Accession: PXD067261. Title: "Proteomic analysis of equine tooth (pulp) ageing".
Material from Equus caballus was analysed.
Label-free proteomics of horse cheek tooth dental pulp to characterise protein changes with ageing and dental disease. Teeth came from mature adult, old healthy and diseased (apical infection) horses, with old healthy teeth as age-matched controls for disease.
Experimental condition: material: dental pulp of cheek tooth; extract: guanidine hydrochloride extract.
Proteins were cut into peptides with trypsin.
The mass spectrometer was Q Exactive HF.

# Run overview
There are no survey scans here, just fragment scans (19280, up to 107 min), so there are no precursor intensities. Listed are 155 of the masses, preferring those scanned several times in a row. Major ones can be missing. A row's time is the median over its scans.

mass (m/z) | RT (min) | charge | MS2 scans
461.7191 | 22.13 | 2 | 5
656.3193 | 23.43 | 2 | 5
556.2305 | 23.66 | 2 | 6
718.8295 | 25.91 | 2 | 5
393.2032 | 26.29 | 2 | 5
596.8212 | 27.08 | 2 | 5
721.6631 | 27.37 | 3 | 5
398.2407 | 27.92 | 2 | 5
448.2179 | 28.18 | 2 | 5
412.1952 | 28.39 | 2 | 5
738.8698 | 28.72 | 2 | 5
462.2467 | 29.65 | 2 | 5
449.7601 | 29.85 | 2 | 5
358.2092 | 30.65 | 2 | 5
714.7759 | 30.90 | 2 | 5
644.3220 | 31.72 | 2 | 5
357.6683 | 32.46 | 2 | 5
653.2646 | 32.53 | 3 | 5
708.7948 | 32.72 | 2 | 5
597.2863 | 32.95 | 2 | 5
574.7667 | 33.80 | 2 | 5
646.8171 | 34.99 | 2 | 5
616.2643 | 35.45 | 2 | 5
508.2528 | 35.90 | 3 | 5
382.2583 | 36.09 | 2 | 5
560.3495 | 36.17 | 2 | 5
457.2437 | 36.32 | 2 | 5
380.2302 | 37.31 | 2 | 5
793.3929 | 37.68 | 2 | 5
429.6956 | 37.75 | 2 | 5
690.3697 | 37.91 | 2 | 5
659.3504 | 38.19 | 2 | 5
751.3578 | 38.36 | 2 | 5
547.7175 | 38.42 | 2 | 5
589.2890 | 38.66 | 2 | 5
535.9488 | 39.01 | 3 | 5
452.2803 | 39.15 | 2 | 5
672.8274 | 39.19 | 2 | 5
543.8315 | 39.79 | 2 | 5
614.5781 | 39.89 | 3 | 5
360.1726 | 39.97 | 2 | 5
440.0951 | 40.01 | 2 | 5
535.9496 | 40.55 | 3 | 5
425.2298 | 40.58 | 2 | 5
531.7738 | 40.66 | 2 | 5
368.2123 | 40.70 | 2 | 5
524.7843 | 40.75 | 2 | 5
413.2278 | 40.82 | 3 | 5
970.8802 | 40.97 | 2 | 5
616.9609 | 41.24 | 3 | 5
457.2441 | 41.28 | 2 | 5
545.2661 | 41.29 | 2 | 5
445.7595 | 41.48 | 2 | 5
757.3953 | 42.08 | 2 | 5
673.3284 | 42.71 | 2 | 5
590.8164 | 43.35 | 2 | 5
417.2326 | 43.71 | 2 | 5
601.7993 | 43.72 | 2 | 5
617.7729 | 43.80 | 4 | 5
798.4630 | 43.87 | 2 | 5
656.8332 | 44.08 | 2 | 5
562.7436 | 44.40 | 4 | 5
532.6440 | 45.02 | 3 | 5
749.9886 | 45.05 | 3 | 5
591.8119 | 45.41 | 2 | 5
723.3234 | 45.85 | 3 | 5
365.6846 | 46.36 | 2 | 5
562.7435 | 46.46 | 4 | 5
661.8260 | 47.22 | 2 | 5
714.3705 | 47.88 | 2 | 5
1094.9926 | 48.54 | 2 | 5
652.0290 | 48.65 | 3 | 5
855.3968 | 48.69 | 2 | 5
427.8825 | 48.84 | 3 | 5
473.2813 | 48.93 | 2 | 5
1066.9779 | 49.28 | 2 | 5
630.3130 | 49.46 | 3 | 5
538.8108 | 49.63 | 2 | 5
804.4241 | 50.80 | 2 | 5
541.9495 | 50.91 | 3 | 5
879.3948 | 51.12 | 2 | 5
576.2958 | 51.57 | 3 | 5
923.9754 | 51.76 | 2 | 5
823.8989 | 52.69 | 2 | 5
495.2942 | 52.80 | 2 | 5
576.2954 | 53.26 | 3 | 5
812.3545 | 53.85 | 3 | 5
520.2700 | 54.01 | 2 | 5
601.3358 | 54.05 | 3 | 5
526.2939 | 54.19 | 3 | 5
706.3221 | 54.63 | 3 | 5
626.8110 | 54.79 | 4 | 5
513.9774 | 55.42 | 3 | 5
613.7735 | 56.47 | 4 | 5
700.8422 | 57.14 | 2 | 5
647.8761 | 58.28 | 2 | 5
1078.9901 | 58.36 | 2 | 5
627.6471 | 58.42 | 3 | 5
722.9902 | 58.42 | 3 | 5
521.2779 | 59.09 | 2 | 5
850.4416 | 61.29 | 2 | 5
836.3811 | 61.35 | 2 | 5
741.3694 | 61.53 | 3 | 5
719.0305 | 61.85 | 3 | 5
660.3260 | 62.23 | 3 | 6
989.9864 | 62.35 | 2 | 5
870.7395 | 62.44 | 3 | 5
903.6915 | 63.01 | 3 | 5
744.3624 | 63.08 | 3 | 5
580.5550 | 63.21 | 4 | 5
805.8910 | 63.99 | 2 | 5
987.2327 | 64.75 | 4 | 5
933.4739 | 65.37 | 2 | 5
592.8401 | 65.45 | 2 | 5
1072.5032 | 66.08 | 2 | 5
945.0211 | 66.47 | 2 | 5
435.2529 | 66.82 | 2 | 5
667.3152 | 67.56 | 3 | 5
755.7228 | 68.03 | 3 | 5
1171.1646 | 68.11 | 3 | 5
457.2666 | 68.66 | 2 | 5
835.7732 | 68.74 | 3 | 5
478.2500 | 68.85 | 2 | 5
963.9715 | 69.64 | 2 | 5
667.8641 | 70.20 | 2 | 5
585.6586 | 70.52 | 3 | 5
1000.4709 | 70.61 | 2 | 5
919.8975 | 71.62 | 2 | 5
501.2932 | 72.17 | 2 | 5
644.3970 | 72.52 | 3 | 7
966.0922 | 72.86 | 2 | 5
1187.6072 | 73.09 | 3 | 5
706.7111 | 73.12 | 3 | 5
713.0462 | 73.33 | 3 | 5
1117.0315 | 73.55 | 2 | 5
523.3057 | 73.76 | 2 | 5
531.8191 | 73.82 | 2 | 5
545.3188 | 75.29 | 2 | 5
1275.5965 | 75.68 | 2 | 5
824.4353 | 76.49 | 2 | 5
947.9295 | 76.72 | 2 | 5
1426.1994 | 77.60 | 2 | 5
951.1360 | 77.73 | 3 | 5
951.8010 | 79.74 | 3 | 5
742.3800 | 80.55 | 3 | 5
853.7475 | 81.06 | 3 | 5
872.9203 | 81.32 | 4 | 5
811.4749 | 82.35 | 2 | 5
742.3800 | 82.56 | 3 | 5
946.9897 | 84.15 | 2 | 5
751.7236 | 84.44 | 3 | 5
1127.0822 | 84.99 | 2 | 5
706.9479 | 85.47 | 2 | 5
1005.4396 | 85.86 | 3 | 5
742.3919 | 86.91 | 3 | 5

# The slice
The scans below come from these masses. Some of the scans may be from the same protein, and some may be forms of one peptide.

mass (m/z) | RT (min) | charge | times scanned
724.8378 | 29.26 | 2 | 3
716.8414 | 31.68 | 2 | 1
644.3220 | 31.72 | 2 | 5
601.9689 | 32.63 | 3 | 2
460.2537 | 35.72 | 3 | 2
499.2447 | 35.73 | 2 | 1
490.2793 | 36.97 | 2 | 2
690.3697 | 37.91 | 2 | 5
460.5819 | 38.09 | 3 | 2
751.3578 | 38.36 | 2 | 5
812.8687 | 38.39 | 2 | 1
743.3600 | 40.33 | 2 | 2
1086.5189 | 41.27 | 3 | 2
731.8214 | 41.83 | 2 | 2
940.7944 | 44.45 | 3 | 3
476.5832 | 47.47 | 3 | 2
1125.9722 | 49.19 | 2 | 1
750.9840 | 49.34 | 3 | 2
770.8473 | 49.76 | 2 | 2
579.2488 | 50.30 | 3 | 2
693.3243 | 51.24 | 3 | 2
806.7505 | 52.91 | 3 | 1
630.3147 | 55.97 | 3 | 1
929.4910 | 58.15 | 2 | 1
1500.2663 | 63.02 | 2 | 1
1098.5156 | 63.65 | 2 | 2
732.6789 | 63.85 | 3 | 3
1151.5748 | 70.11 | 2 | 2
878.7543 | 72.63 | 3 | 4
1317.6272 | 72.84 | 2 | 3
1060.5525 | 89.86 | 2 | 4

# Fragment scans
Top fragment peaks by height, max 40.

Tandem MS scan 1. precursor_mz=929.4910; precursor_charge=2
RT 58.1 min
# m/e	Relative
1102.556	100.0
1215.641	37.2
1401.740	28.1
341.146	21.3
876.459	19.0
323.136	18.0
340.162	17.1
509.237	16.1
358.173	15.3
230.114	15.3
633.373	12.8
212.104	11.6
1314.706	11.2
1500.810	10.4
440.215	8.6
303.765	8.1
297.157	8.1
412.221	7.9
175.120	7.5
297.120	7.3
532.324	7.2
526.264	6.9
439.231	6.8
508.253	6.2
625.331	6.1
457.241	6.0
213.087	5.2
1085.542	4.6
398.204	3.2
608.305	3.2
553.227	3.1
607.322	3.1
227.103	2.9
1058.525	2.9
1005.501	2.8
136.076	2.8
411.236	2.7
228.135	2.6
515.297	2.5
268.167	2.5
Assigned peaks: 175.120 y(1) +R, 532.324 y(4) +PLF, 633.373 y(5) +T, 876.459 y(8) +GGE, 1005.501 y(9) +E, 1102.556 y(10) +P, 1215.641 y(11) +L, 1314.706 y(12) +V, 1401.740 y(13) +S, 1500.810 y(14) +V, 230.114 b(2) +QT, 358.173 b(3) +Q, 457.241 b(4) +V, 515.297 y(4)-NH3, 212.104 b(2)-H2O, 213.087 b(2)-NH3, 340.162 b(3)-H2O, 341.146 b(3)-NH3, 439.231 b(4)-H2O, 440.215 b(4)-NH3, 526.264 b(5)-H2O, 625.331 b(6)-H2O, 227.103 int(PE), 228.135 int(QV)
First choice: QTQVSVLPEGGETPLFR
Estimated probability: 99%
From: Gelsolin (GSN, Q28372)

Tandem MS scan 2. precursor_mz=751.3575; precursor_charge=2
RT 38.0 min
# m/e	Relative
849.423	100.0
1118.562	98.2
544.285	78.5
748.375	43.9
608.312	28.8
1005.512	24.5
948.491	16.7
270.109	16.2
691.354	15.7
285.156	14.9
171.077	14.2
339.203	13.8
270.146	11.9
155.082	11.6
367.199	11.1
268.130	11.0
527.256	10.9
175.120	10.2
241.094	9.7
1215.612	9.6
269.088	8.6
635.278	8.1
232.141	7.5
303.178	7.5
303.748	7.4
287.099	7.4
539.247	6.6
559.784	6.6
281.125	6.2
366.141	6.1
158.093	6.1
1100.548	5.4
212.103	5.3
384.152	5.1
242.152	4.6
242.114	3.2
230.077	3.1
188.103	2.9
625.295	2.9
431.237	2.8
Assigned peaks: 175.120 y(1) +R, 232.141 y(2) +G, 303.178 y(3) +A, 431.237 y(5) +GA, 544.285 y(6) +P[Oxidation], 691.354 y(7) +F, 748.375 y(8) +G, 849.423 y(9) +T, 948.491 y(10) +V, 1005.512 y(11) +G, 1118.562 y(12) +P[Oxidation], 559.784 y(12)²⁺, 1215.612 y(13) +P, 608.312 y(13)²⁺, 230.077 b(3) +GDG, 287.099 b(4) +G, 384.152 b(5) +P, 158.093 y(1)-NH3, 527.256 y(6)-NH3, 1100.548 y(12)-H2O, 269.088 b(4)-H2O, 366.141 b(5)-H2O, 635.278 b(8)-H2O, 155.082 int(GP), 171.077 int(P[Oxidation]G), 212.103 int(GGP), 242.114 int(P[Oxidation]GA), 268.130 int(GPP[Oxidation]), 270.146 int(P[Oxidation]GV), 367.199 int(PP[Oxidation]GV)
First choice: GDGGPP[Oxidation]GVTGFP[Oxidation]GAAGR
Estimated probability: 90%
From: Collagen type I alpha 2 chain (COL1A2, F6RTI8)

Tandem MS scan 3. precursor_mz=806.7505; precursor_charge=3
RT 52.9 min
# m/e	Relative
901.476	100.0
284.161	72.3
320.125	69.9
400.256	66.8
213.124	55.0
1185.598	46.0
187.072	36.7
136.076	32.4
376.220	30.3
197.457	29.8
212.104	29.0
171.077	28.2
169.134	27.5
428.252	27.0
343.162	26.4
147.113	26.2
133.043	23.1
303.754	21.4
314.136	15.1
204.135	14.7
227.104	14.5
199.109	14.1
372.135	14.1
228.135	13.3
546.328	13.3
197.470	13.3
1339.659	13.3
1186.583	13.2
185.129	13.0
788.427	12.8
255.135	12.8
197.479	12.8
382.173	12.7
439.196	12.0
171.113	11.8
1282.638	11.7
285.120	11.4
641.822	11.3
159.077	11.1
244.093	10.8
Assigned peaks: 147.113 y(1) +K, 376.220 y(4) +TGA, 546.328 y(6) +GL, 788.427 y(9) +GAN, 901.476 y(10) +P[Oxidation], 1185.598 y(13) +P[Oxidation]GN, 1282.638 y(14) +P, 641.822 y(14)²⁺, 1339.659 y(15) +G, 187.072 b(2) +GE, 343.162 b(4) +VG, 159.077 a(2), 284.161 int(GLP[Oxidation]), 285.120 int(P[Oxidation]GN), 382.173 int(PP[Oxidation]GN)
First choice: GEVGLP[Oxidation]GLSGPVGPP[Oxidation]GNP[Oxidation]GANGLTGAK
Estimated probability: 35%
From: Collagen type I alpha 2 chain (COL1A2, F6RTI8), if the peptide is right

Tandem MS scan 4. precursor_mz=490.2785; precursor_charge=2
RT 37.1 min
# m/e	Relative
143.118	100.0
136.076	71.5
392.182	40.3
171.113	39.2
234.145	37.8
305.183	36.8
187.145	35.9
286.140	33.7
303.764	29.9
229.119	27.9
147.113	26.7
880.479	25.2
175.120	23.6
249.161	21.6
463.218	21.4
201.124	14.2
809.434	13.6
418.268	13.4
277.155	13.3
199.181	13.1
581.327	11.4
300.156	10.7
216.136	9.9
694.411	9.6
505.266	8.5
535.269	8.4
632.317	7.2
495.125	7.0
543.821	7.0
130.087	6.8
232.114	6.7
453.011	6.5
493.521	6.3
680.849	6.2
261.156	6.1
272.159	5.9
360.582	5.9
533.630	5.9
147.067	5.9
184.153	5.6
Assigned peaks: 147.113 y(1) +K, 234.145 y(2) +S, 305.183 y(3) +A, 418.268 y(4) +L, 581.327 y(5) +Y, 694.411 y(6) +I, 809.434 y(7) +D, 880.479 y(8) +A, 171.113 b(2) +VA, 286.140 b(3) +D, 130.087 y(1)-NH3, 216.136 y(2)-H2O, 201.124 y(4)-NH3²⁺, 143.118 a(2), 229.119 int(DI), 249.161 int(IY-CO), 272.159 int(LAS), 277.155 int(IY), 300.156 int(ADI), 392.182 int(DIY), 463.218 int(ADIY), 505.266 int(DIYL), 136.076 immonium Y
First choice: VADIYLASK
Estimated probability: 99%
From: Phospholipase B-like (PLBD1, A0A9L0S1D6)

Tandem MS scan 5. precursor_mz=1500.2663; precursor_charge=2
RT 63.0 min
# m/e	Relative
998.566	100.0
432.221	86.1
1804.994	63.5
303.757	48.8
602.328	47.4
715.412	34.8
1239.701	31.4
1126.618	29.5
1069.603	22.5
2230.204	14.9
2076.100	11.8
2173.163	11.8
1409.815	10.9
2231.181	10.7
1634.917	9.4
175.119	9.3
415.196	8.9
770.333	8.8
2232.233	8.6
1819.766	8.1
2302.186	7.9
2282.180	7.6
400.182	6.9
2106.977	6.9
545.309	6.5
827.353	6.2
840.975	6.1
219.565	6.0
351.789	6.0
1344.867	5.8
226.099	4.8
Assigned peaks: 175.119 y(1) +R, 432.221 y(4) +P[Oxidation]GS, 545.309 y(5) +L, 602.328 y(6) +G, 715.412 y(7) +L, 998.566 y(10) +P[Oxidation]GI, 1069.603 y(11) +A, 1126.618 y(12) +G, 1239.701 y(13) +L, 1409.815 y(15) +GL, 1634.917 y(17) +PQ, 1804.994 y(19) +P[Oxidation]G, 2076.100 y(22) +P[Oxidation]GT, 2173.163 y(23) +P, 2230.204 y(24) +G, 770.333 b(9), 827.353 b(10) +G, 415.196 y(4)-NH3, 400.182 int(P[Oxidation]GTAG)
First choice: GPSGEP[Oxidation]GTAGPP[Oxidation]GTP[Oxidation]GPQGLLGAP[Oxidation]GILGLP[Oxidation]GSR
Estimated probability: 35%
From: Collagen type I alpha 2 chain (COL1A2, F6RTI8), if the peptide is right

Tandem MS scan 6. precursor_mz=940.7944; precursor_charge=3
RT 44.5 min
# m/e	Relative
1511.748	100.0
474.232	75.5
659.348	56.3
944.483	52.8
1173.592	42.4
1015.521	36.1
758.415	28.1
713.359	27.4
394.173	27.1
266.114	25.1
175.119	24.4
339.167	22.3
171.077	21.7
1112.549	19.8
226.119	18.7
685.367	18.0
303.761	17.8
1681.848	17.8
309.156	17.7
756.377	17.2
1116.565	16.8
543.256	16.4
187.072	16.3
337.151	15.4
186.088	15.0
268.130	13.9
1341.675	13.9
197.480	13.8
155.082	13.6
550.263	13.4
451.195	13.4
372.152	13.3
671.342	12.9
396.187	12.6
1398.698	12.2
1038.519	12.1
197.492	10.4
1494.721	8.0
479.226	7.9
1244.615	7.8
Assigned peaks: 175.119 y(1) +R, 474.232 y(4) +P[Oxidation]GE, 659.348 y(6) +GK, 758.415 y(7) +V, 944.483 y(9) +GE, 1015.521 y(10) +A, 1116.565 y(11) +T, 1173.592 y(12) +G, 1244.615 y(13) +A, 1341.675 y(14) +P, 671.342 y(14)²⁺, 1398.698 y(15) +G, 1511.748 y(16) +P[Oxidation], 756.377 y(16)²⁺, 1681.848 y(18) +GL, 1112.549 y(23)²⁺, 187.072 b(2) +GE, 372.152 b(4) +QG, 1494.721 y(16)-NH3, 451.195 b(5)-H2O, 155.082 int(GP), 171.077 int(P[Oxidation]G), 186.088 int(QG), 226.119 int(GPA), 268.130 int(GPP[Oxidation]), 339.167 int(AGPP[Oxidation]), 396.187 int(P[Oxidation]GPAG), 543.256 int(PP[Oxidation]GFQ)
First choice: GEQGPAGPP[Oxidation]GFQGLP[Oxidation]GPAGTAGEVGKP[Oxidation]GER
Estimated probability: 70%
From: Collagen type I alpha 2 chain (COL1A2, F6RTI8), if the peptide is right

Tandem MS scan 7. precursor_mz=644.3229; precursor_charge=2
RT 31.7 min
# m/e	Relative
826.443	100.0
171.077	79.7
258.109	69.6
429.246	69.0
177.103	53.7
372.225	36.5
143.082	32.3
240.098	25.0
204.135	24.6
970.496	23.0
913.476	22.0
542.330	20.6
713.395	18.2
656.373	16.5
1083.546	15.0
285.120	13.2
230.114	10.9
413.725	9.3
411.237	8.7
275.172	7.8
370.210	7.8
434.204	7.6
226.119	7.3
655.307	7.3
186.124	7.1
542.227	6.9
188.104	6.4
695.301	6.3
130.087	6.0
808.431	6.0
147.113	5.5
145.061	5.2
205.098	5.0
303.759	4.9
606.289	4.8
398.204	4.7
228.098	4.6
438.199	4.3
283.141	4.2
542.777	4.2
Assigned peaks: 147.113 y(1) +K, 204.135 y(2) +G, 275.172 y(3) +A, 372.225 y(4) +P, 429.246 y(5) +G, 542.330 y(6) +I, 656.373 y(7) +N, 713.395 y(8) +G, 826.443 y(9) +P[Oxidation], 413.725 y(9)²⁺, 913.476 y(10) +S, 970.496 y(11) +G, 1083.546 y(12) +P[Oxidation], 205.098 b(2) +GF, 130.087 y(1)-NH3, 186.124 y(2)-H2O, 177.103 a(2), 143.082 int(P[Oxidation]G-CO), 145.061 int(GS), 171.077 int(P[Oxidation]G), 226.119 int(GPA), 240.098 int(P[Oxidation]GS-H2O), 258.109 int(P[Oxidation]GS), 283.141 int(GPAG), 285.120 int(P[Oxidation]GN), 398.204 int(P[Oxidation]GNI)
First choice: GFP[Oxidation]GSP[Oxidation]GNIGPAGK
Estimated probability: 90%
From: Collagen type I alpha 2 chain (COL1A2, F6RTI8)

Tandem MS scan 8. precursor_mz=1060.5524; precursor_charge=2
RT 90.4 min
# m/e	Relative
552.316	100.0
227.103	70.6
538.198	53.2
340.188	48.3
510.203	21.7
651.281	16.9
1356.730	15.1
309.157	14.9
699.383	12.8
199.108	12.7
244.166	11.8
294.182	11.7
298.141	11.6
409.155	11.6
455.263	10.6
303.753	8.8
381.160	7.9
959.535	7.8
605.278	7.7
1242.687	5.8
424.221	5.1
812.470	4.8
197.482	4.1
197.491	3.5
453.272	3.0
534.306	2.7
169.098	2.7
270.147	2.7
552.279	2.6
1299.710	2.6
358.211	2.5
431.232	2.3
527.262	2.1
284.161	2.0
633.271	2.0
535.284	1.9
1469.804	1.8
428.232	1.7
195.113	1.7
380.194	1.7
Assigned peaks: 244.166 y(2) +PK, 358.211 y(3) +N, 455.263 y(4) +P, 552.316 y(5) +P, 699.383 y(6) +F, 812.470 y(7) +I, 959.535 y(8) +F, 1242.687 y(11) +PSV, 1299.710 y(12) +G, 1356.730 y(13) +G, 1469.804 y(14) +L, 409.155 b(4), 538.198 b(5) +E, 651.281 b(6) +L, 535.284 y(5)-NH3, 633.271 b(6)-H2O, 381.160 a(4), 510.203 a(5), 169.098 int(PA), 195.113 int(PP), 199.108 int(PE-CO), 227.103 int(PE), 284.161 int(PSV), 298.141 int(APE), 309.157 int(PPN), 340.188 int(PEL), 431.232 int(PSVF), 453.272 int(PELL)
First choice: C[Pyro-carbamidomethyl]PAPELLGGPSVFIFPPNPK
Estimated probability: 70%
From: Immunoglobulin heavy constant mu (IGHM, A0A3Q2I9S7), if the peptide is right

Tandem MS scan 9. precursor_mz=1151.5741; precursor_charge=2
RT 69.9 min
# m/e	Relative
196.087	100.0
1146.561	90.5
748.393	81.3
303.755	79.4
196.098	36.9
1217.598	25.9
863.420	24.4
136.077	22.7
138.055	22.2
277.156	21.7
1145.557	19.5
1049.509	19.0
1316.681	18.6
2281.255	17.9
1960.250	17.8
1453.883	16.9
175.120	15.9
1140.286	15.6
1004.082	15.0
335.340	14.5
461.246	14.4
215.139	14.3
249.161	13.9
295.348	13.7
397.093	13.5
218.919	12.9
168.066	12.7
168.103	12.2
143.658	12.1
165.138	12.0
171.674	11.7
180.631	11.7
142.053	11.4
Assigned peaks: 175.120 y(1) +R, 461.246 y(4) +SAQ, 748.393 y(7) +SLS, 863.420 y(8) +N[Deamidated], 1049.509 y(9) +W, 1146.561 y(10) +P, 1217.598 y(11) +A, 1316.681 y(12) +V, 277.156 b(2) +LY, 249.161 a(2), 215.139 int(IT), 136.077 immonium Y
First choice: LYITTC[Carbamidomethyl]SFVAPWN[Deamidated]SLSSAQR
Estimated probability: 90%
From: Metalloproteinase inhibitor 1 (TIMP1, O02722)

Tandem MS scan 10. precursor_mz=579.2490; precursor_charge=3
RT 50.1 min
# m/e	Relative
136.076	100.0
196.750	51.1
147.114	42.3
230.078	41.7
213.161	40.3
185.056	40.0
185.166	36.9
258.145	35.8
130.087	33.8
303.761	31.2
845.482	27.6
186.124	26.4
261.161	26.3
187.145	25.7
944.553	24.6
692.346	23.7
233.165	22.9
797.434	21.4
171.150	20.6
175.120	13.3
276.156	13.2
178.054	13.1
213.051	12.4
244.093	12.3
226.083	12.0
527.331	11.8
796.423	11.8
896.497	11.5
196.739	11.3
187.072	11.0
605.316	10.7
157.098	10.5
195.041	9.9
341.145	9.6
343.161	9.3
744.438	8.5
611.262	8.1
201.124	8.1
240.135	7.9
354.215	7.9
Assigned peaks: no assignments
First choice: unassigned

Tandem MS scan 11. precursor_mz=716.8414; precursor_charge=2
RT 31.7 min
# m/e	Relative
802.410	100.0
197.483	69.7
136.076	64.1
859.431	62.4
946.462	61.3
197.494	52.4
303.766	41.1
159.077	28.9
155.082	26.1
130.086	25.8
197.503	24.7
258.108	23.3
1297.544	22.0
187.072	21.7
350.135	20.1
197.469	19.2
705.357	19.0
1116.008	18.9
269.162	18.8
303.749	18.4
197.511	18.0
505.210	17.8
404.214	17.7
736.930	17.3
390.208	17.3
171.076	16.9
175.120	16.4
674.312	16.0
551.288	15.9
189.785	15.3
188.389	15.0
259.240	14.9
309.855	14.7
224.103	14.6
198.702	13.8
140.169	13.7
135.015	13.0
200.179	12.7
Assigned peaks: 404.214 y(4), 551.288 y(5) +F, 705.357 y(7) +PG, 802.410 y(8) +P, 859.431 y(9) +G, 946.462 y(10) +S, 258.108 b(3) +AGE, 130.086 y(1)-NH3
First choice: AGETGASGPPGFAGEK
Estimated probability: 90%
From: Collagen type I alpha 2 chain (COL1A2, F6RTI8)

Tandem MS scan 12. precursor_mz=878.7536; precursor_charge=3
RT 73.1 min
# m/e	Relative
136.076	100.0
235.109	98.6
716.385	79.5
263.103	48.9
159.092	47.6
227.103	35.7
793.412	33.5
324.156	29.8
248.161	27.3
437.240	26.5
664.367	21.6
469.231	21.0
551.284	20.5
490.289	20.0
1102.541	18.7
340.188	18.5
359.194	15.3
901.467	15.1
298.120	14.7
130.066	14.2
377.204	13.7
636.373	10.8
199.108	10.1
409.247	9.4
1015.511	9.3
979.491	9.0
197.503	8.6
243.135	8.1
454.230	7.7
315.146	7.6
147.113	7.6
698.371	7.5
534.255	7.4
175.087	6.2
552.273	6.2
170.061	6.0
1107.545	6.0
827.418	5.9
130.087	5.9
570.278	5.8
Assigned peaks: 147.113 y(1) +K, 248.161 y(2) +T, 377.204 y(3) +E, 490.289 y(4) +L, 716.385 y(6) +PE, 901.467 y(8) +GQ, 1015.511 y(9) +N, 1102.541 y(10) +S, 263.103 b(2) +DF, 130.087 y(1)-NH3, 359.194 y(3)-H2O, 698.371 y(6)-H2O, 827.418 y(7)-NH3, 235.109 a(2), 199.108 int(PE-CO), 227.103 int(PE), 243.135 int(EI), 315.146 int(WQ), 324.156 int(PPE), 340.188 int(PEI), 437.240 int(PPEI), 454.230 int(PEIN), 469.231 int(PELE), 551.284 int(PPEIN), 570.278 int(PELET), 664.367 int(PPEINI), 136.076 immonium Y, 159.092 immonium W
First choice: DFYPPEINIEWQSNGQPELETK
Estimated probability: 90%
From: Immunoglobulin heavy constant mu (IGHM, A0A3Q2I9S7)

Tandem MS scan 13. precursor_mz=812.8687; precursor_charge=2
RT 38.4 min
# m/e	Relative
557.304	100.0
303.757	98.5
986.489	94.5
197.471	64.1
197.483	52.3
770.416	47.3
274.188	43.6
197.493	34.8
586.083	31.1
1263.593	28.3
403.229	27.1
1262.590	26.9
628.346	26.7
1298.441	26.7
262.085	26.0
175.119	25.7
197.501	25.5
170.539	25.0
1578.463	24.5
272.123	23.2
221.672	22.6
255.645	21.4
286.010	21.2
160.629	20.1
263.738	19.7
Assigned peaks: 175.119 y(1) +R, 274.188 y(2) +V, 403.229 y(3) +E, 557.304 y(5) +PG, 628.346 y(6) +A, 770.416 y(8) +AA, 986.489 y(10) +TD, 1262.590 y(12) +FE, 262.085 b(2) +TC[Carbamidomethyl], 1263.593 y(12)+i
First choice: TC[Carbamidomethyl]TFETDAAAPGEVR
Estimated probability: 99%
From: Receptor-type tyrosine-protein phosphatase C (PTPRC, A0A3Q2HB55)

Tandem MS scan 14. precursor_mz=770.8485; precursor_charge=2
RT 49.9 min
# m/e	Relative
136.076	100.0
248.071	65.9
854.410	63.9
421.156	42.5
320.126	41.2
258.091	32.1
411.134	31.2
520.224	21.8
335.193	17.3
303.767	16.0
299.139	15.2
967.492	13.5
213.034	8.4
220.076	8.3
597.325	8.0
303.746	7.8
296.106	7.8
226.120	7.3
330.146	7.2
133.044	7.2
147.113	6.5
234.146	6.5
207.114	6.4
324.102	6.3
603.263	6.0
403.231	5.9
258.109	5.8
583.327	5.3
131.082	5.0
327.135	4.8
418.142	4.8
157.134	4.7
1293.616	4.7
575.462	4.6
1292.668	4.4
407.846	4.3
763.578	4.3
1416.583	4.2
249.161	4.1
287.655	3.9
Assigned peaks: 147.113 y(1) +K, 234.146 y(2) +S, 335.193 y(3) +T, 597.325 y(5) +YV, 854.410 y(7) +PC[Carbamidomethyl], 967.492 y(8) +L, 1293.616 y(10) +YY, 248.071 b(2) +SC[Carbamidomethyl], 411.134 b(3) +Y, 220.076 a(2), 258.091 int(PC[Carbamidomethyl]), 296.106 int(C[Carbamidomethyl]Y-CO), 299.139 int(YY-CO), 324.102 int(C[Carbamidomethyl]Y), 327.135 int(YY), 421.156 int(PC[Carbamidomethyl]Y), 520.224 int(PC[Carbamidomethyl]YV), 133.044 immonium C(cam), 136.076 immonium Y
First choice: SC[Carbamidomethyl]YYLPC[Carbamidomethyl]YVTSK
Estimated probability: 99%
From: Metalloproteinase inhibitor 3 (TIMP3, Q9TUL9)

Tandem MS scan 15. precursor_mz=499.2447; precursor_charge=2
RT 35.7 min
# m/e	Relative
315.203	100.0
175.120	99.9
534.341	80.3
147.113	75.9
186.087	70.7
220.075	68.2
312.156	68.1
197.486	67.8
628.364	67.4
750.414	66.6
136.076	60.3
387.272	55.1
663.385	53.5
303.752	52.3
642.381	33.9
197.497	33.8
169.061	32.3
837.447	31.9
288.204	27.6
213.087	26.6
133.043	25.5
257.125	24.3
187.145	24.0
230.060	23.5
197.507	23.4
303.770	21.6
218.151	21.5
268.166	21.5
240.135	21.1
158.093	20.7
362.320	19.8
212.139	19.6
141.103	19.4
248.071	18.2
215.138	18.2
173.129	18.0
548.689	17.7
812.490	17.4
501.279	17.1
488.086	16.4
Assigned peaks: 175.120 y(1) +R, 288.204 y(2) +I, 387.272 y(3) +V, 534.341 y(4) +F, 663.385 y(5) +E, 750.414 y(6) +S, 837.447 y(7) +S, 248.071 b(2) +C[Carbamidomethyl]S, 158.093 y(1)-NH3, 230.060 b(2)-H2O, 133.043 a(1), 220.075 a(2)
First choice: C[Carbamidomethyl]SSEFVIR
Estimated probability: 99%
From: Metalloproteinase inhibitor 1 (TIMP1, O02722)

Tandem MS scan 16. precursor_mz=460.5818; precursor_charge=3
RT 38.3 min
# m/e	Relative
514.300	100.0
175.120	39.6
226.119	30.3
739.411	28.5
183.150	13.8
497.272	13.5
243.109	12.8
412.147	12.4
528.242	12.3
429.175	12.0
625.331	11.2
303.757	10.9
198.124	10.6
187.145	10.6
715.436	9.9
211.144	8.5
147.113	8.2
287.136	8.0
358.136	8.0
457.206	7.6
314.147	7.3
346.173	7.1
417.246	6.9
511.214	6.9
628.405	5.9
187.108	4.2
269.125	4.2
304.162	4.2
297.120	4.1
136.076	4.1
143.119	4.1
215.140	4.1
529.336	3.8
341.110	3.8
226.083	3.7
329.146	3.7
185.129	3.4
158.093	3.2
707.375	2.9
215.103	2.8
Assigned peaks: 175.120 y(1) +R, 304.162 y(2) +E, 417.246 y(3) +I, 514.300 y(4) +P, 739.411 y(6) +PQ, 215.103 b(2) +VN[Deamidated], 329.146 b(3) +N, 457.206 b(4) +Q, 528.242 b(5) +A, 158.093 y(1)-NH3, 287.136 y(2)-NH3, 497.272 y(4)-NH3, 625.331 y(5)-NH3, 511.214 b(5)-NH3, 187.108 a(2), 183.150 int(LP-CO), 185.129 int(AL), 198.124 int(PQ-CO), 211.144 int(LP), 226.119 int(PQ), 243.109 int(NQ), 314.147 int(NQA), 358.136 int(N[Deamidated]NQ), 429.175 int(N[Deamidated]NQA)
First choice: VN[Deamidated]NQALPQPIER
Estimated probability: 90%
Runners-up: VNN[Deamidated]QALPQPIER 10%
Positional isomers that this scan does not fully resolve.
From: Immunoglobulin heavy constant mu (IGHM, A0A3Q2I9S7)

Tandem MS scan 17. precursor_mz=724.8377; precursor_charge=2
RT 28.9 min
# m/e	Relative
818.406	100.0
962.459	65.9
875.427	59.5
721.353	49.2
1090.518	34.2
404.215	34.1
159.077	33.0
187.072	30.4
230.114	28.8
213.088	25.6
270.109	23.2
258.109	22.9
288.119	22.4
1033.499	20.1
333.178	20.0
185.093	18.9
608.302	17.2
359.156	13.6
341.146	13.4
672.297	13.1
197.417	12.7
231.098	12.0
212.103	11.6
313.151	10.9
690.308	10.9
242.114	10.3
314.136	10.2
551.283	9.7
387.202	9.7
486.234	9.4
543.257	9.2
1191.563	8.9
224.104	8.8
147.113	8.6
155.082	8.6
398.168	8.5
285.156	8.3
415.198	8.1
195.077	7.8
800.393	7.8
Compared with scan 11, this peptide measures about 15.99 Da heavier. The peaks in common include scan 11's b(3), y(4) and y(5). Shifted by that mass: scan 11's y(7) to 721.353, y(8) to 818.406, y(9) to 875.427, y(10) to 962.459.
Assigned peaks: 147.113 y(1) +K, 333.178 y(3) +GE, 404.215 y(4) +A, 551.283 y(5) +F, 608.302 y(6) +G, 721.353 y(7) +P[Oxidation], 818.406 y(8) +P, 875.427 y(9) +G, 962.459 y(10) +S, 1033.499 y(11) +A, 1090.518 y(12) +G, 1191.563 y(13) +T, 258.109 b(3) +AGE, 359.156 b(4) +T, 800.393 y(8)-H2O, 341.146 b(4)-H2O, 398.168 b(5)-H2O, 230.114 a(3), 155.082 int(GP), 159.077 int(TG), 187.072 int(GE), 213.088 int(ET-H2O), 224.104 int(SGP-H2O), 231.098 int(ET), 242.114 int(SGP), 270.109 int(GET-H2O), 288.119 int(GET), 313.151 int(ASGP), 415.198 int(PP[Oxidation]GF), 486.234 int(PP[Oxidation]GFA), 543.257 int(PP[Oxidation]GFAG)
First choice: AGETGASGPP[Oxidation]GFAGEK
Estimated probability: 90%
From: Collagen type I alpha 2 chain (COL1A2, F6RTI8)

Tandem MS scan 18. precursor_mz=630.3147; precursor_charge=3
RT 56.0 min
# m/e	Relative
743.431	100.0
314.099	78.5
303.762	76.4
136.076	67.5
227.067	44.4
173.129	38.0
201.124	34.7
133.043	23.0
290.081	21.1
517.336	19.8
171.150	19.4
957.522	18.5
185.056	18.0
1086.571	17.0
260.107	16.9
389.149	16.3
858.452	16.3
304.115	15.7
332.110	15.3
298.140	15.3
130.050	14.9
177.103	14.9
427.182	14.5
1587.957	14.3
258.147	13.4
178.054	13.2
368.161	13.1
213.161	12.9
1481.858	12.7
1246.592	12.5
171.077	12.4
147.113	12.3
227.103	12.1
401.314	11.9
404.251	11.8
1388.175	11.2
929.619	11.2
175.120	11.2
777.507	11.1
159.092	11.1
Assigned peaks: 147.113 y(1) +K, 404.251 y(3) +KE, 517.336 y(4) +L, 743.431 y(6) +PE, 858.452 y(7) +D, 957.522 y(8) +V, 1086.571 y(9) +E, 1246.592 y(10) +C[Carbamidomethyl], 130.050 b(1) +[Acetyl]-S, 332.110 b(3) +DS, 258.147 y(2)-H2O, 227.067 b(2)-H2O, 314.099 b(3)-H2O, 427.182 b(4)-H2O, 304.115 a(3), 173.129 int(SL-CO), 201.124 int(SL), 213.161 int(LV), 227.103 int(PE), 260.107 int(VC[Carbamidomethyl]), 290.081 int(C[Carbamidomethyl]E), 389.149 int(VC[Carbamidomethyl]E), 133.043 immonium C(cam)
First choice: [Acetyl]-SDSLVVC[Carbamidomethyl]EVDPELKEK
Estimated probability: 99%
From: Glia maturation factor gamma (GMFG, A0A3Q2HNJ9)

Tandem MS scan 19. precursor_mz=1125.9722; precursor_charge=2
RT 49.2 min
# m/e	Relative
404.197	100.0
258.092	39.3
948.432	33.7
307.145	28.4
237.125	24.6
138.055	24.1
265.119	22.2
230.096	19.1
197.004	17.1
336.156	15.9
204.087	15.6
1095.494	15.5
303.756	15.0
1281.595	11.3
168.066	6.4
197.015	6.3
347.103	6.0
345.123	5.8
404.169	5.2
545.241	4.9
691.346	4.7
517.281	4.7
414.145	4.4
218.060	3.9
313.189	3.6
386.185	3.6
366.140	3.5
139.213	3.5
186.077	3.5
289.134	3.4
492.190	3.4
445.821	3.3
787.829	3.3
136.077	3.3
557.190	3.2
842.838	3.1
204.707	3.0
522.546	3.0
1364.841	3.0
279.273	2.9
Assigned peaks: 307.145 y(2) +C[Carbamidomethyl]K, 404.197 y(3) +P, 517.281 y(4) +I, 691.346 y(6) +SS, 948.432 y(8) +PC[Carbamidomethyl], 1095.494 y(9) +F, 1281.595 y(11) +SV, 265.119 b(2) +TY, 336.156 b(3) +A, 289.134 y(2)-H2O, 386.185 y(3)-H2O, 237.125 a(2), 218.060 int(GC[Carbamidomethyl]), 230.096 int(PC[Carbamidomethyl]-CO), 258.092 int(PC[Carbamidomethyl]), 345.123 int(PC[Carbamidomethyl]S), 347.103 int(C[Carbamidomethyl]GE), 492.190 int(FPC[Carbamidomethyl]S), 545.241 int(PC[Carbamidomethyl]SSI), 136.077 immonium Y
First choice: TYAAGC[Carbamidomethyl]GEC[Carbamidomethyl]SVFPC[Carbamidomethyl]SSIPC[Carbamidomethyl]K
Estimated probability: 90%
From: Metalloproteinase inhibitor 1 (TIMP1, O02722)

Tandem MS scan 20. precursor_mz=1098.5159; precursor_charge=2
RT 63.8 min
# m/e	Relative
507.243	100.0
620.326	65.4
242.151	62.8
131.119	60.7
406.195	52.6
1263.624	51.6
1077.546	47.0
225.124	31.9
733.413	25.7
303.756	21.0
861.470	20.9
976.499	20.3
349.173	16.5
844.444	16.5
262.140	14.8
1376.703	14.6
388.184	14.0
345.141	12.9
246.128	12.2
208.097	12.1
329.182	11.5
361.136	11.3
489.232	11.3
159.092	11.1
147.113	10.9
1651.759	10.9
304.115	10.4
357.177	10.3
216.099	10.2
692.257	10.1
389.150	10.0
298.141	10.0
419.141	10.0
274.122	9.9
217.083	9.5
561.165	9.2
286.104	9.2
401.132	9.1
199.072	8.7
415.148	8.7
Assigned peaks: 147.113 y(1) +K, 262.140 y(2) +D, 349.173 y(3) +S, 406.195 y(4) +G, 507.243 y(5) +T, 620.326 y(6) +L, 733.413 y(7) +L, 861.470 y(8) +Q, 976.499 y(9) +D, 1077.546 y(10) +T, 1263.624 y(11) +W, 1376.703 y(12) +L, 1651.759 y(14) +DC[Carbamidomethyl], 242.151 b(2) +LQ, 329.182 b(3) +S, 388.184 y(4)-H2O, 489.232 y(5)-H2O, 844.444 y(8)-NH3, 225.124 b(2)-NH3, 199.072 int(DT-H2O), 216.099 int(QS), 217.083 int(DT), 246.128 int(C[Carbamidomethyl]L-CO), 274.122 int(C[Carbamidomethyl]L), 286.104 int(SDT-H2O), 304.115 int(SDT), 345.141 int(TDQ), 357.177 int(DQL), 361.136 int(TGSD), 389.150 int(DC[Carbamidomethyl]L), 419.141 int(SDTD), 159.092 immonium W
First choice: LQSDTDC[Carbamidomethyl]LWTDQLLTGSDK
Estimated probability: 99%
From: Metalloproteinase inhibitor 1 (TIMP1, O02722)

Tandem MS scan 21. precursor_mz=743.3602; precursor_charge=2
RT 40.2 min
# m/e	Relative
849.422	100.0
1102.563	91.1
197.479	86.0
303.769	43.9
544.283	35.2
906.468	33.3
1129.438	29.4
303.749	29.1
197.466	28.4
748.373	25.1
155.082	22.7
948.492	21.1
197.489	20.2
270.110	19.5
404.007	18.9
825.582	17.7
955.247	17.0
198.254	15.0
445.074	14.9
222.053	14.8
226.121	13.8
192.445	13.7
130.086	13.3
Assigned peaks: 544.283 y(6), 748.373 y(8) +GF, 849.422 y(9) +T, 948.492 y(10) +V, 1102.563 y(12) +PG
First choice: GDGGPPGVTGFP[Oxidation]GAAGR
Estimated probability: 35%
From: Collagen type I alpha 2 chain (COL1A2, F6RTI8), if the peptide is right

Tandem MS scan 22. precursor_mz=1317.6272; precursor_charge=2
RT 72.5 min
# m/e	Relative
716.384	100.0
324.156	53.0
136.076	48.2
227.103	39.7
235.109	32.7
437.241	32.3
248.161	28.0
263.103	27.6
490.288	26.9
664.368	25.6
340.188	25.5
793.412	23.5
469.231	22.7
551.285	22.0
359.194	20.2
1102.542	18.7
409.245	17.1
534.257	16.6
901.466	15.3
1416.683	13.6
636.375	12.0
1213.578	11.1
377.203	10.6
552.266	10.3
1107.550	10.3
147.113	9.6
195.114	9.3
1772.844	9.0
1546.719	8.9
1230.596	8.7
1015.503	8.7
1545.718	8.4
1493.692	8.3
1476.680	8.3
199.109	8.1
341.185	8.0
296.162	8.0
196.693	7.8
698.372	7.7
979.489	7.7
Same neutral mass as scan 12, at another charge. Recurring here: that scan's y(1), y(2), y(3), y(4), y(6), y(8), y(9) and y(10).
Assigned peaks: 147.113 y(1) +K, 248.161 y(2) +T, 377.203 y(3) +E, 490.288 y(4) +L, 716.384 y(6) +PE, 901.466 y(8) +GQ, 1015.503 y(9) +N, 1102.542 y(10) +S, 1230.596 y(11) +Q, 1416.683 y(12) +W, 1545.718 y(13) +E, 1772.844 y(15) +NI, 263.103 b(2) +DF, 359.194 y(3)-H2O, 698.372 y(6)-H2O, 1213.578 y(11)-NH3, 235.109 a(2), 195.114 int(PP), 199.109 int(PE-CO), 227.103 int(PE), 324.156 int(PPE), 340.188 int(PEI), 437.241 int(PPEI), 469.231 int(PELE), 551.285 int(PPEIN), 664.368 int(PPEINI), 136.076 immonium Y, 1546.719 y(13)+i
First choice: DFYPPEINIEWQSNGQPELETK
Estimated probability: 99%
From: Immunoglobulin heavy constant mu (IGHM, A0A3Q2I9S7)

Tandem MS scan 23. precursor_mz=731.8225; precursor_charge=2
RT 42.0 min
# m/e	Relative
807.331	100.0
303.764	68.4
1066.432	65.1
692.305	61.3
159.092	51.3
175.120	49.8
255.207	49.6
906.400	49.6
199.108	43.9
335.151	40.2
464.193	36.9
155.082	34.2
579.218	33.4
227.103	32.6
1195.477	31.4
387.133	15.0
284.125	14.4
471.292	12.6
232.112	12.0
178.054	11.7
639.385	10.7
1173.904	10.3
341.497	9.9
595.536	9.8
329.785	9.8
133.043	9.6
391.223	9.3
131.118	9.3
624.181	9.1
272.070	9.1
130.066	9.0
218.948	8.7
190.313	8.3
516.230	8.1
Assigned peaks: 175.120 y(1) +R, 335.151 y(2) +C[Carbamidomethyl], 464.193 y(3) +E, 579.218 y(4) +D, 692.305 y(5) +I, 807.331 y(6) +D, 906.400 y(7) +V, 1066.432 y(8) +C[Carbamidomethyl], 1195.477 y(9) +E, 155.082 int(GP), 199.108 int(PE-CO), 227.103 int(PE), 284.125 int(GPE), 387.133 int(PEC[Carbamidomethyl]), 133.043 immonium C(cam)
First choice: IGPEC[Carbamidomethyl]VDIDEC[Carbamidomethyl]R
Estimated probability: 99%
From: EGF-containing fibulin-like extracellular matrix protein 2 (EFEMP2, A0A5F5PL54)

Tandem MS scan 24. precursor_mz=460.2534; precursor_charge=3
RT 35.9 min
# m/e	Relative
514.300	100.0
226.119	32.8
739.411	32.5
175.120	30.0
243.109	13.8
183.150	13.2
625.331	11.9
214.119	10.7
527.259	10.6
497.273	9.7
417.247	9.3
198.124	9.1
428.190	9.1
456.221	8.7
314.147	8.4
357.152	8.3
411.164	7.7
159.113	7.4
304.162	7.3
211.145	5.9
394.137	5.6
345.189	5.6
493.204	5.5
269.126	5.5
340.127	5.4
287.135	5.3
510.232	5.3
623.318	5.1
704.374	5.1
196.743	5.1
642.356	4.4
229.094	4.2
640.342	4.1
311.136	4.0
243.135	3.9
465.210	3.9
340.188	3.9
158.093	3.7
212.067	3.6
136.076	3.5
Relative to scan 16, this peptide measures about 0.99 Da lighter. Recurring here: scan 16's y(1), y(2), y(3), y(4) and y(6). Moved by the same mass: scan 16's b(2) to 214.119, b(4) to 456.221, b(5) to 527.259.
Assigned peaks: 175.120 y(1) +R, 304.162 y(2) +E, 417.247 y(3) +I, 514.300 y(4) +P, 642.356 y(5) +Q, 739.411 y(6) +P, 214.119 b(2) +VN, 456.221 b(4) +NQ, 527.259 b(5) +A, 640.342 b(6) +L, 158.093 y(1)-NH3, 287.135 y(2)-NH3, 497.273 y(4)-NH3, 625.331 y(5)-NH3, 311.136 b(3)-NH3, 510.232 b(5)-NH3, 623.318 b(6)-NH3, 183.150 int(LP-CO), 198.124 int(PQ-CO), 211.145 int(LP), 226.119 int(PQ), 229.094 int(NN), 243.109 int(NQ), 243.135 int(IE), 314.147 int(NQA), 340.188 int(PIE), 357.152 int(NNQ), 428.190 int(NNQA)
First choice: VNNQALPQPIER
Estimated probability: 99%
From: Immunoglobulin heavy constant mu (IGHM, A0A3Q2I9S7)

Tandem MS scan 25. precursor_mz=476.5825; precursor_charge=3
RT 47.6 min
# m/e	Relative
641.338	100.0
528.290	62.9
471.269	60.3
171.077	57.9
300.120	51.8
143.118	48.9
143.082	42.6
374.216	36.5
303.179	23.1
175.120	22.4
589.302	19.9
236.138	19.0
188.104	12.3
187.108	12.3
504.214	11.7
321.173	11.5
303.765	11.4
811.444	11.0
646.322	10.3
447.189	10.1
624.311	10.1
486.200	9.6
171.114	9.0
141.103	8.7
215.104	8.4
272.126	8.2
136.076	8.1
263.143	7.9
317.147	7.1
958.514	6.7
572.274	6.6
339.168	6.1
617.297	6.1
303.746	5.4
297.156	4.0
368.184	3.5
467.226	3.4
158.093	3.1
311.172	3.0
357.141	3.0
Assigned peaks: 175.120 y(1) +R, 303.179 y(3) +GA, 374.216 y(4) +A, 471.269 y(5) +P, 236.138 y(5)²⁺, 528.290 y(6) +G, 641.338 y(7) +P[Oxidation], 321.173 y(7)²⁺, 811.444 y(9) +GL, 958.514 y(10) +F, 171.114 b(2) +GL, 617.297 b(6), 158.093 y(1)-NH3, 624.311 y(7)-NH3, 143.118 a(2), 589.302 a(6), 143.082 int(P[Oxidation]G-CO), 171.077 int(P[Oxidation]G), 297.156 int(PAGA), 300.120 int(P[Oxidation]GE), 339.168 int(P[Oxidation]GPA), 447.189 int(P[Oxidation]GEF), 467.226 int(P[Oxidation]GPAGA), 504.214 int(P[Oxidation]GEFG)
First choice: GLP[Oxidation]GEFGLP[Oxidation]GPAGAR
Estimated probability: 65%
From: Collagen type I alpha 2 chain (COL1A2, F6RTI8), if the peptide is right

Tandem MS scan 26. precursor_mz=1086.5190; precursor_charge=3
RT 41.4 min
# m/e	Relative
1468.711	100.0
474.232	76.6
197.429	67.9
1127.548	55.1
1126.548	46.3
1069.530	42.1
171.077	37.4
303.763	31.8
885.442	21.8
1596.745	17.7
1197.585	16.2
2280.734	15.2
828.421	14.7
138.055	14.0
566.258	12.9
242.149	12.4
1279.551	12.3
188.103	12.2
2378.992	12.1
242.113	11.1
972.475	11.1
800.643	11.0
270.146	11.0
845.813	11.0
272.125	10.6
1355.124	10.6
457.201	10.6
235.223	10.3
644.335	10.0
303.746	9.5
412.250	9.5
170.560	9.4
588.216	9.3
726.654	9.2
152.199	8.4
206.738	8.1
Assigned peaks: 474.232 y(4), 644.335 y(6) +GL, 828.421 y(8) +PS, 885.442 y(9) +G, 972.475 y(10) +S, 1069.530 y(11) +P, 1126.548 y(12) +G, 1197.585 y(13) +A, 1468.711 y(16) +P[Oxidation]GT, 1596.745 y(18) +GA, 242.113 b(3) +GPS, 566.258 b(7), 1279.551 b(14), 457.201 y(4)-NH3, 171.077 int(P[Oxidation]G), 242.149 int(LGA), 270.146 int(P[Oxidation]GV), 272.125 int(P[Oxidation]GT), 1127.548 y(12)+i
First choice: GPSGPP[Oxidation]GP[Oxidation]DGNKGEP[Oxidation]GVLGAP[Oxidation]GTAGPSGPSGLP[Oxidation]GER
Estimated probability: 30%
From: Collagen type I alpha 2 chain (COL1A2, F6RTI8), if the peptide is right

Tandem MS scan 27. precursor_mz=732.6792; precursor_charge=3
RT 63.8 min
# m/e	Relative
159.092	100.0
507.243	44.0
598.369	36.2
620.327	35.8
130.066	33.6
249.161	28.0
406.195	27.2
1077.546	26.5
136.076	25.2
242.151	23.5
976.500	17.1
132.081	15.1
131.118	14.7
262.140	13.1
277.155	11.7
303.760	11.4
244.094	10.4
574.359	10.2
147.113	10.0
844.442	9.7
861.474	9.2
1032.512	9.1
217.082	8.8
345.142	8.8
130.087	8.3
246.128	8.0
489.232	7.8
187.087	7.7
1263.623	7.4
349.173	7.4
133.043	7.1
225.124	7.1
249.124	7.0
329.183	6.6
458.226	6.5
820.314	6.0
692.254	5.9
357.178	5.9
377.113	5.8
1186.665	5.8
Same neutral mass as scan 20, at another charge and at about the same time. Recurring here: scan 20's y(3), y(4), y(5), y(6), y(8), y(9), y(10) and y(11).
Assigned peaks: 147.113 y(1) +K, 262.140 y(2) +D, 349.173 y(3) +S, 406.195 y(4) +G, 507.243 y(5) +T, 620.327 y(6) +L, 861.474 y(8) +QL, 976.500 y(9) +D, 1077.546 y(10) +T, 1263.623 y(11) +W, 242.151 b(2) +LQ, 329.183 b(3) +S, 820.314 b(7), 130.087 y(1)-NH3, 489.232 y(5)-H2O, 844.442 y(8)-NH3, 225.124 b(2)-NH3, 217.082 int(DT), 244.094 int(DQ), 345.142 int(TDQ), 357.178 int(DQL), 377.113 int(TDC[Carbamidomethyl]), 458.226 int(TDQL), 133.043 immonium C(cam), 159.092 immonium W
First choice: LQSDTDC[Carbamidomethyl]LWTDQLLTGSDK
Estimated probability: 99%
From: Metalloproteinase inhibitor 1 (TIMP1, O02722)

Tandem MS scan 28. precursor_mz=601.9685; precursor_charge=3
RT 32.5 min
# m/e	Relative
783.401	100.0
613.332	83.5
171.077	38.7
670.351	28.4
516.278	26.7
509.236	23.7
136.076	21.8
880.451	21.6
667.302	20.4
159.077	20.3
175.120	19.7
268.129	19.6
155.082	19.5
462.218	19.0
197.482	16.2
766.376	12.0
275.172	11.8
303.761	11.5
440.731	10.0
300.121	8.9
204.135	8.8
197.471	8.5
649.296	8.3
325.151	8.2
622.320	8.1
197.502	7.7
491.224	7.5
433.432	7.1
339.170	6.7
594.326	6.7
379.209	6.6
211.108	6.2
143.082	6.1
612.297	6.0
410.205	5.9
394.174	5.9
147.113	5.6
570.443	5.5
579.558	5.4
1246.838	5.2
Assigned peaks: 147.113 y(1) +K, 204.135 y(2) +G, 275.172 y(3) +A, 516.278 y(6) +P[Oxidation]GA, 613.332 y(7) +P, 670.351 y(8) +G, 783.401 y(9) +P[Oxidation], 880.451 y(10) +P, 440.731 y(10)²⁺, 159.077 b(2) +TG, 667.302 b(8), 766.376 y(9)-NH3, 649.296 b(8)-H2O, 143.082 int(AA), 155.082 int(GP), 171.077 int(P[Oxidation]G), 211.108 int(PP[Oxidation]), 268.129 int(GPP[Oxidation]), 325.151 int(GPP[Oxidation]G), 339.170 int(PP[Oxidation]GA), 410.205 int(PP[Oxidation]GAA), 509.236 int(PP[Oxidation]GPSG)
First choice: TGPP[Oxidation]GPSGISGPP[Oxidation]GPP[Oxidation]GAAGK
Estimated probability: 45%
Runners-up: TGPPGP[Oxidation]SGISGPP[Oxidation]GPP[Oxidation]GAAGK 25%
Positional isomers that this scan does not fully resolve.
From: Collagen type I alpha 2 chain (COL1A2, F6RTI8), if the peptide is right

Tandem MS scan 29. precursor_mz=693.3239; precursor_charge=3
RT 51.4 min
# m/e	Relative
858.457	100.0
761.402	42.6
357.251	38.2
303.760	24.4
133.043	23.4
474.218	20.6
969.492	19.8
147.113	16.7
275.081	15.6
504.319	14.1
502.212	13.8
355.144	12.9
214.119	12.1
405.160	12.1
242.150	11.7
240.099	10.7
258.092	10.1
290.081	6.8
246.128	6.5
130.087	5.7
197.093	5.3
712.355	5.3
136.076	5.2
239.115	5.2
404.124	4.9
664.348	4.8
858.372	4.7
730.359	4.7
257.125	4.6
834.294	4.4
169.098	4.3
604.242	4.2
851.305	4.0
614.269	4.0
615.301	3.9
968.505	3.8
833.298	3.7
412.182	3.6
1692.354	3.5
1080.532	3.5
Assigned peaks: 147.113 y(1) +K, 357.251 y(3) +PL, 504.319 y(4) +F, 664.348 y(5) +C[Carbamidomethyl], 761.402 y(6) +P, 858.457 y(7) +P, 214.119 b(2) +VN, 604.242 b(5) +C[Carbamidomethyl]ET, 851.305 b(7) +SC[Carbamidomethyl], 130.087 y(1)-NH3, 969.492 y(8)-NH3, 197.093 b(2)-NH3, 833.298 b(7)-H2O, 242.150 int(LQ), 257.125 int(QQ), 258.092 int(PC[Carbamidomethyl]), 275.081 int(NC[Carbamidomethyl]), 290.081 int(C[Carbamidomethyl]E), 355.144 int(PPC[Carbamidomethyl]), 404.124 int(NC[Carbamidomethyl]E), 405.160 int(PC[Carbamidomethyl]F), 502.212 int(PPC[Carbamidomethyl]F), 615.301 int(PC[Carbamidomethyl]FPL), 712.355 int(PPC[Carbamidomethyl]FPL), 133.043 immonium C(cam)
First choice: VNC[Carbamidomethyl]ETSC[Carbamidomethyl]LQQPPC[Carbamidomethyl]FPLK
Estimated probability: 99%
From: Myeloperoxidase (MPO, F7BZ88)

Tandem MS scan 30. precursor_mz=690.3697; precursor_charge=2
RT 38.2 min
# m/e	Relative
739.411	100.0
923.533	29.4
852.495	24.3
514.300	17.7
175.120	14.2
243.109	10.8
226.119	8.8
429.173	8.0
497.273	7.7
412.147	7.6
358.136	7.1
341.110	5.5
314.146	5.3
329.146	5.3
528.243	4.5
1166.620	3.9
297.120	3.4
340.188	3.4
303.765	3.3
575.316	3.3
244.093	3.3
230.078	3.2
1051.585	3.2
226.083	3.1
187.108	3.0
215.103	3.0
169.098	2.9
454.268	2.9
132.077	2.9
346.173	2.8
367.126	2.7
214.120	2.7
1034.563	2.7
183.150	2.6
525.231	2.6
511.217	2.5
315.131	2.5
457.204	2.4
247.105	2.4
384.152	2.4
The same neutral mass as scan 16, in a different charge state and at about the same time. A modification may sit on another residue here, which would move the fragments between the two sites. Shared peaks include scan 16's b(3), b(4), b(5), y(1), y(4) and y(6).
Assigned peaks: 175.120 y(1) +R, 514.300 y(4) +PIE, 739.411 y(6) +PQ, 852.495 y(7) +L, 923.533 y(8) +A, 1051.585 y(9) +Q, 1166.620 y(10) +N[Deamidated], 214.120 b(2) +VN, 329.146 b(3) +N[Deamidated], 457.204 b(4) +Q, 528.243 b(5) +A, 497.273 y(4)-NH3, 1034.563 y(9)-NH3, 511.217 b(5)-NH3, 226.119 int(PQ), 230.078 int(NN[Deamidated]), 244.093 int(N[Deamidated]Q), 315.131 int(N[Deamidated]QA), 340.188 int(PIE), 358.136 int(NN[Deamidated]Q), 429.173 int(NN[Deamidated]QA)
First choice: VNN[Deamidated]QALPQPIER
Estimated probability: 90%
Runners-up: VN[Deamidated]NQALPQPIER 5%
Positional isomers that this scan does not fully resolve.
From: Immunoglobulin heavy constant mu (IGHM, A0A3Q2I9S7)

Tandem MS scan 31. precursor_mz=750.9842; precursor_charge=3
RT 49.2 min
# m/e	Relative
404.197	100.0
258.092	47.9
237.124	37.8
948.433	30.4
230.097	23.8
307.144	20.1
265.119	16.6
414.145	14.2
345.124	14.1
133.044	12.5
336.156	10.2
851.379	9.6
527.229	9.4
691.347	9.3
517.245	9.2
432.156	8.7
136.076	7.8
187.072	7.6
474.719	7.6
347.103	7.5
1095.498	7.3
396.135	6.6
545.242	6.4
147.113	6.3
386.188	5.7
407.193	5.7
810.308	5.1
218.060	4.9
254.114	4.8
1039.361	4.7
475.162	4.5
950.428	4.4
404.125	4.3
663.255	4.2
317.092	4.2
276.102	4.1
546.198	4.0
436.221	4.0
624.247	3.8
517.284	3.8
Same neutral mass as scan 19, at another charge and at about the same time. Recurring here: scan 19's b(2), b(3), y(2), y(3), y(4), y(6), y(8) and y(9).
Assigned peaks: 147.113 y(1) +K, 307.144 y(2) +C[Carbamidomethyl], 404.197 y(3) +P, 517.284 y(4) +I, 691.347 y(6) +SS, 851.379 y(7) +C[Carbamidomethyl], 948.433 y(8) +P, 474.719 y(8)²⁺, 1095.498 y(9) +F, 265.119 b(2) +TY, 336.156 b(3) +A, 407.193 b(4) +A, 624.247 b(6) +GC[Carbamidomethyl], 810.308 b(8) +GE, 386.188 y(3)-H2O, 663.255 b(7)-H2O, 1039.361 b(10)-H2O, 237.124 a(2), 187.072 int(GE), 218.060 int(GC[Carbamidomethyl]), 230.097 int(PC[Carbamidomethyl]-CO), 258.092 int(PC[Carbamidomethyl]), 345.124 int(PC[Carbamidomethyl]S), 347.103 int(C[Carbamidomethyl]GE), 404.125 int(GC[Carbamidomethyl]GE), 432.156 int(PC[Carbamidomethyl]SS), 545.242 int(PC[Carbamidomethyl]SSI), 133.044 immonium C(cam), 136.076 immonium Y
First choice: TYAAGC[Carbamidomethyl]GEC[Carbamidomethyl]SVFPC[Carbamidomethyl]SSIPC[Carbamidomethyl]K
Estimated probability: 99%
From: Metalloproteinase inhibitor 1 (TIMP1, O02722)

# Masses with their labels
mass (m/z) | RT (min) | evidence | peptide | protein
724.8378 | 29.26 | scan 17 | AGETGASGPP[Oxidation]GFAGEK | COL1A2
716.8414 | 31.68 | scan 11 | AGETGASGPPGFAGEK | COL1A2
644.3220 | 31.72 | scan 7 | GFP[Oxidation]GSP[Oxidation]GNIGPAGK | COL1A2
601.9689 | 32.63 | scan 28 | TGPP[Oxidation]GPSGISGPP[Oxidation]GPP[Oxidation]GAAGK (only a guess) | COL1A2, if the peptide is right
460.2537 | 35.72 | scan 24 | VNNQALPQPIER | IGHM
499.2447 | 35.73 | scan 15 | C[Carbamidomethyl]SSEFVIR | TIMP1
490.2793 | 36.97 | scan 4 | VADIYLASK | PLBD1
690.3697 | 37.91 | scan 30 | VNN[Deamidated]QALPQPIER (site uncertain) | IGHM
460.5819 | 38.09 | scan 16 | VN[Deamidated]NQALPQPIER (site uncertain) | IGHM
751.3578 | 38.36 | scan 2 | GDGGPP[Oxidation]GVTGFP[Oxidation]GAAGR | COL1A2
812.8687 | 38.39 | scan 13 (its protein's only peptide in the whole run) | TC[Carbamidomethyl]TFETDAAAPGEVR | PTPRC (rests on one peptide)
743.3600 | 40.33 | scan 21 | GDGGPPGVTGFP[Oxidation]GAAGR (only a guess) | COL1A2, if the peptide is right
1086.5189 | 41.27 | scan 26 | GPSGPP[Oxidation]GP[Oxidation]DGNKGEP[Oxidation]GVLGAP[Oxidation]GTAGPSGPSGLP[Oxidation]GER (only a guess) | COL1A2, if the peptide is right
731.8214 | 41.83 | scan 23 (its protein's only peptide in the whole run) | IGPEC[Carbamidomethyl]VDIDEC[Carbamidomethyl]R | EFEMP2 (rests on one peptide)
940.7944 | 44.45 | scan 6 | GEQGPAGPP[Oxidation]GFQGLP[Oxidation]GPAGTAGEVGKP[Oxidation]GER (uncertain) | COL1A2, if the peptide is right
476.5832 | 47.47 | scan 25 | GLP[Oxidation]GEFGLP[Oxidation]GPAGAR (uncertain) | COL1A2, if the peptide is right
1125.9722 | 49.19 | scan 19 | TYAAGC[Carbamidomethyl]GEC[Carbamidomethyl]SVFPC[Carbamidomethyl]SSIPC[Carbamidomethyl]K | TIMP1
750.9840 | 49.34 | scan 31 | TYAAGC[Carbamidomethyl]GEC[Carbamidomethyl]SVFPC[Carbamidomethyl]SSIPC[Carbamidomethyl]K | TIMP1
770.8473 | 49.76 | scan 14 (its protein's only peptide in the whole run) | SC[Carbamidomethyl]YYLPC[Carbamidomethyl]YVTSK | TIMP3 (rests on one peptide)
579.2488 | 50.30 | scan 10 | unlabelled | -
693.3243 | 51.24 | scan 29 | VNC[Carbamidomethyl]ETSC[Carbamidomethyl]LQQPPC[Carbamidomethyl]FPLK | MPO
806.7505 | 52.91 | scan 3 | GEVGLP[Oxidation]GLSGPVGPP[Oxidation]GNP[Oxidation]GANGLTGAK (only a guess) | COL1A2, if the peptide is right
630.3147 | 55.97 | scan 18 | [Acetyl]-SDSLVVC[Carbamidomethyl]EVDPELKEK | GMFG
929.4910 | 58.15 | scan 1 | QTQVSVLPEGGETPLFR | GSN
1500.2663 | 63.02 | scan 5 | GPSGEP[Oxidation]GTAGPP[Oxidation]GTP[Oxidation]GPQGLLGAP[Oxidation]GILGLP[Oxidation]GSR (only a guess) | COL1A2, if the peptide is right
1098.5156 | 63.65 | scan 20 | LQSDTDC[Carbamidomethyl]LWTDQLLTGSDK | TIMP1
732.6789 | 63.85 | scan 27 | LQSDTDC[Carbamidomethyl]LWTDQLLTGSDK | TIMP1
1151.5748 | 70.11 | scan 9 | LYITTC[Carbamidomethyl]SFVAPWN[Deamidated]SLSSAQR | TIMP1
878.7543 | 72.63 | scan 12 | DFYPPEINIEWQSNGQPELETK | IGHM
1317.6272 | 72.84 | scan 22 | DFYPPEINIEWQSNGQPELETK | IGHM
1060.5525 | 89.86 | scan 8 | C[Pyro-carbamidomethyl]PAPELLGGPSVFIFPPNPK (uncertain) | IGHM, if the peptide is right

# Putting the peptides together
- Scans 2, 7, 11 and 17: 3 peptides of Collagen type I alpha 2 chain (COL1A2, F6RTI8). These scans cover residues 449-462, 776-792 and 829-844 of its 1364 residues. Scans 3, 5, 6, 21, 25, 26 and 28 may belong here too.
- Scans 9, 15, 19, 20, 27 and 31: 4 peptides of Metalloproteinase inhibitor 1 (TIMP1, O02722). These scans cover residues 36-43, 117-136 and 142-180 of its 207 residues.
- Scans 12, 16, 22, 24 and 30: 2 peptides of Immunoglobulin heavy constant mu (IGHM, A0A3Q2I9S7). These scans cover residues 239-250 and 287-308 of its 453 residues. Scan 8 may belong here too.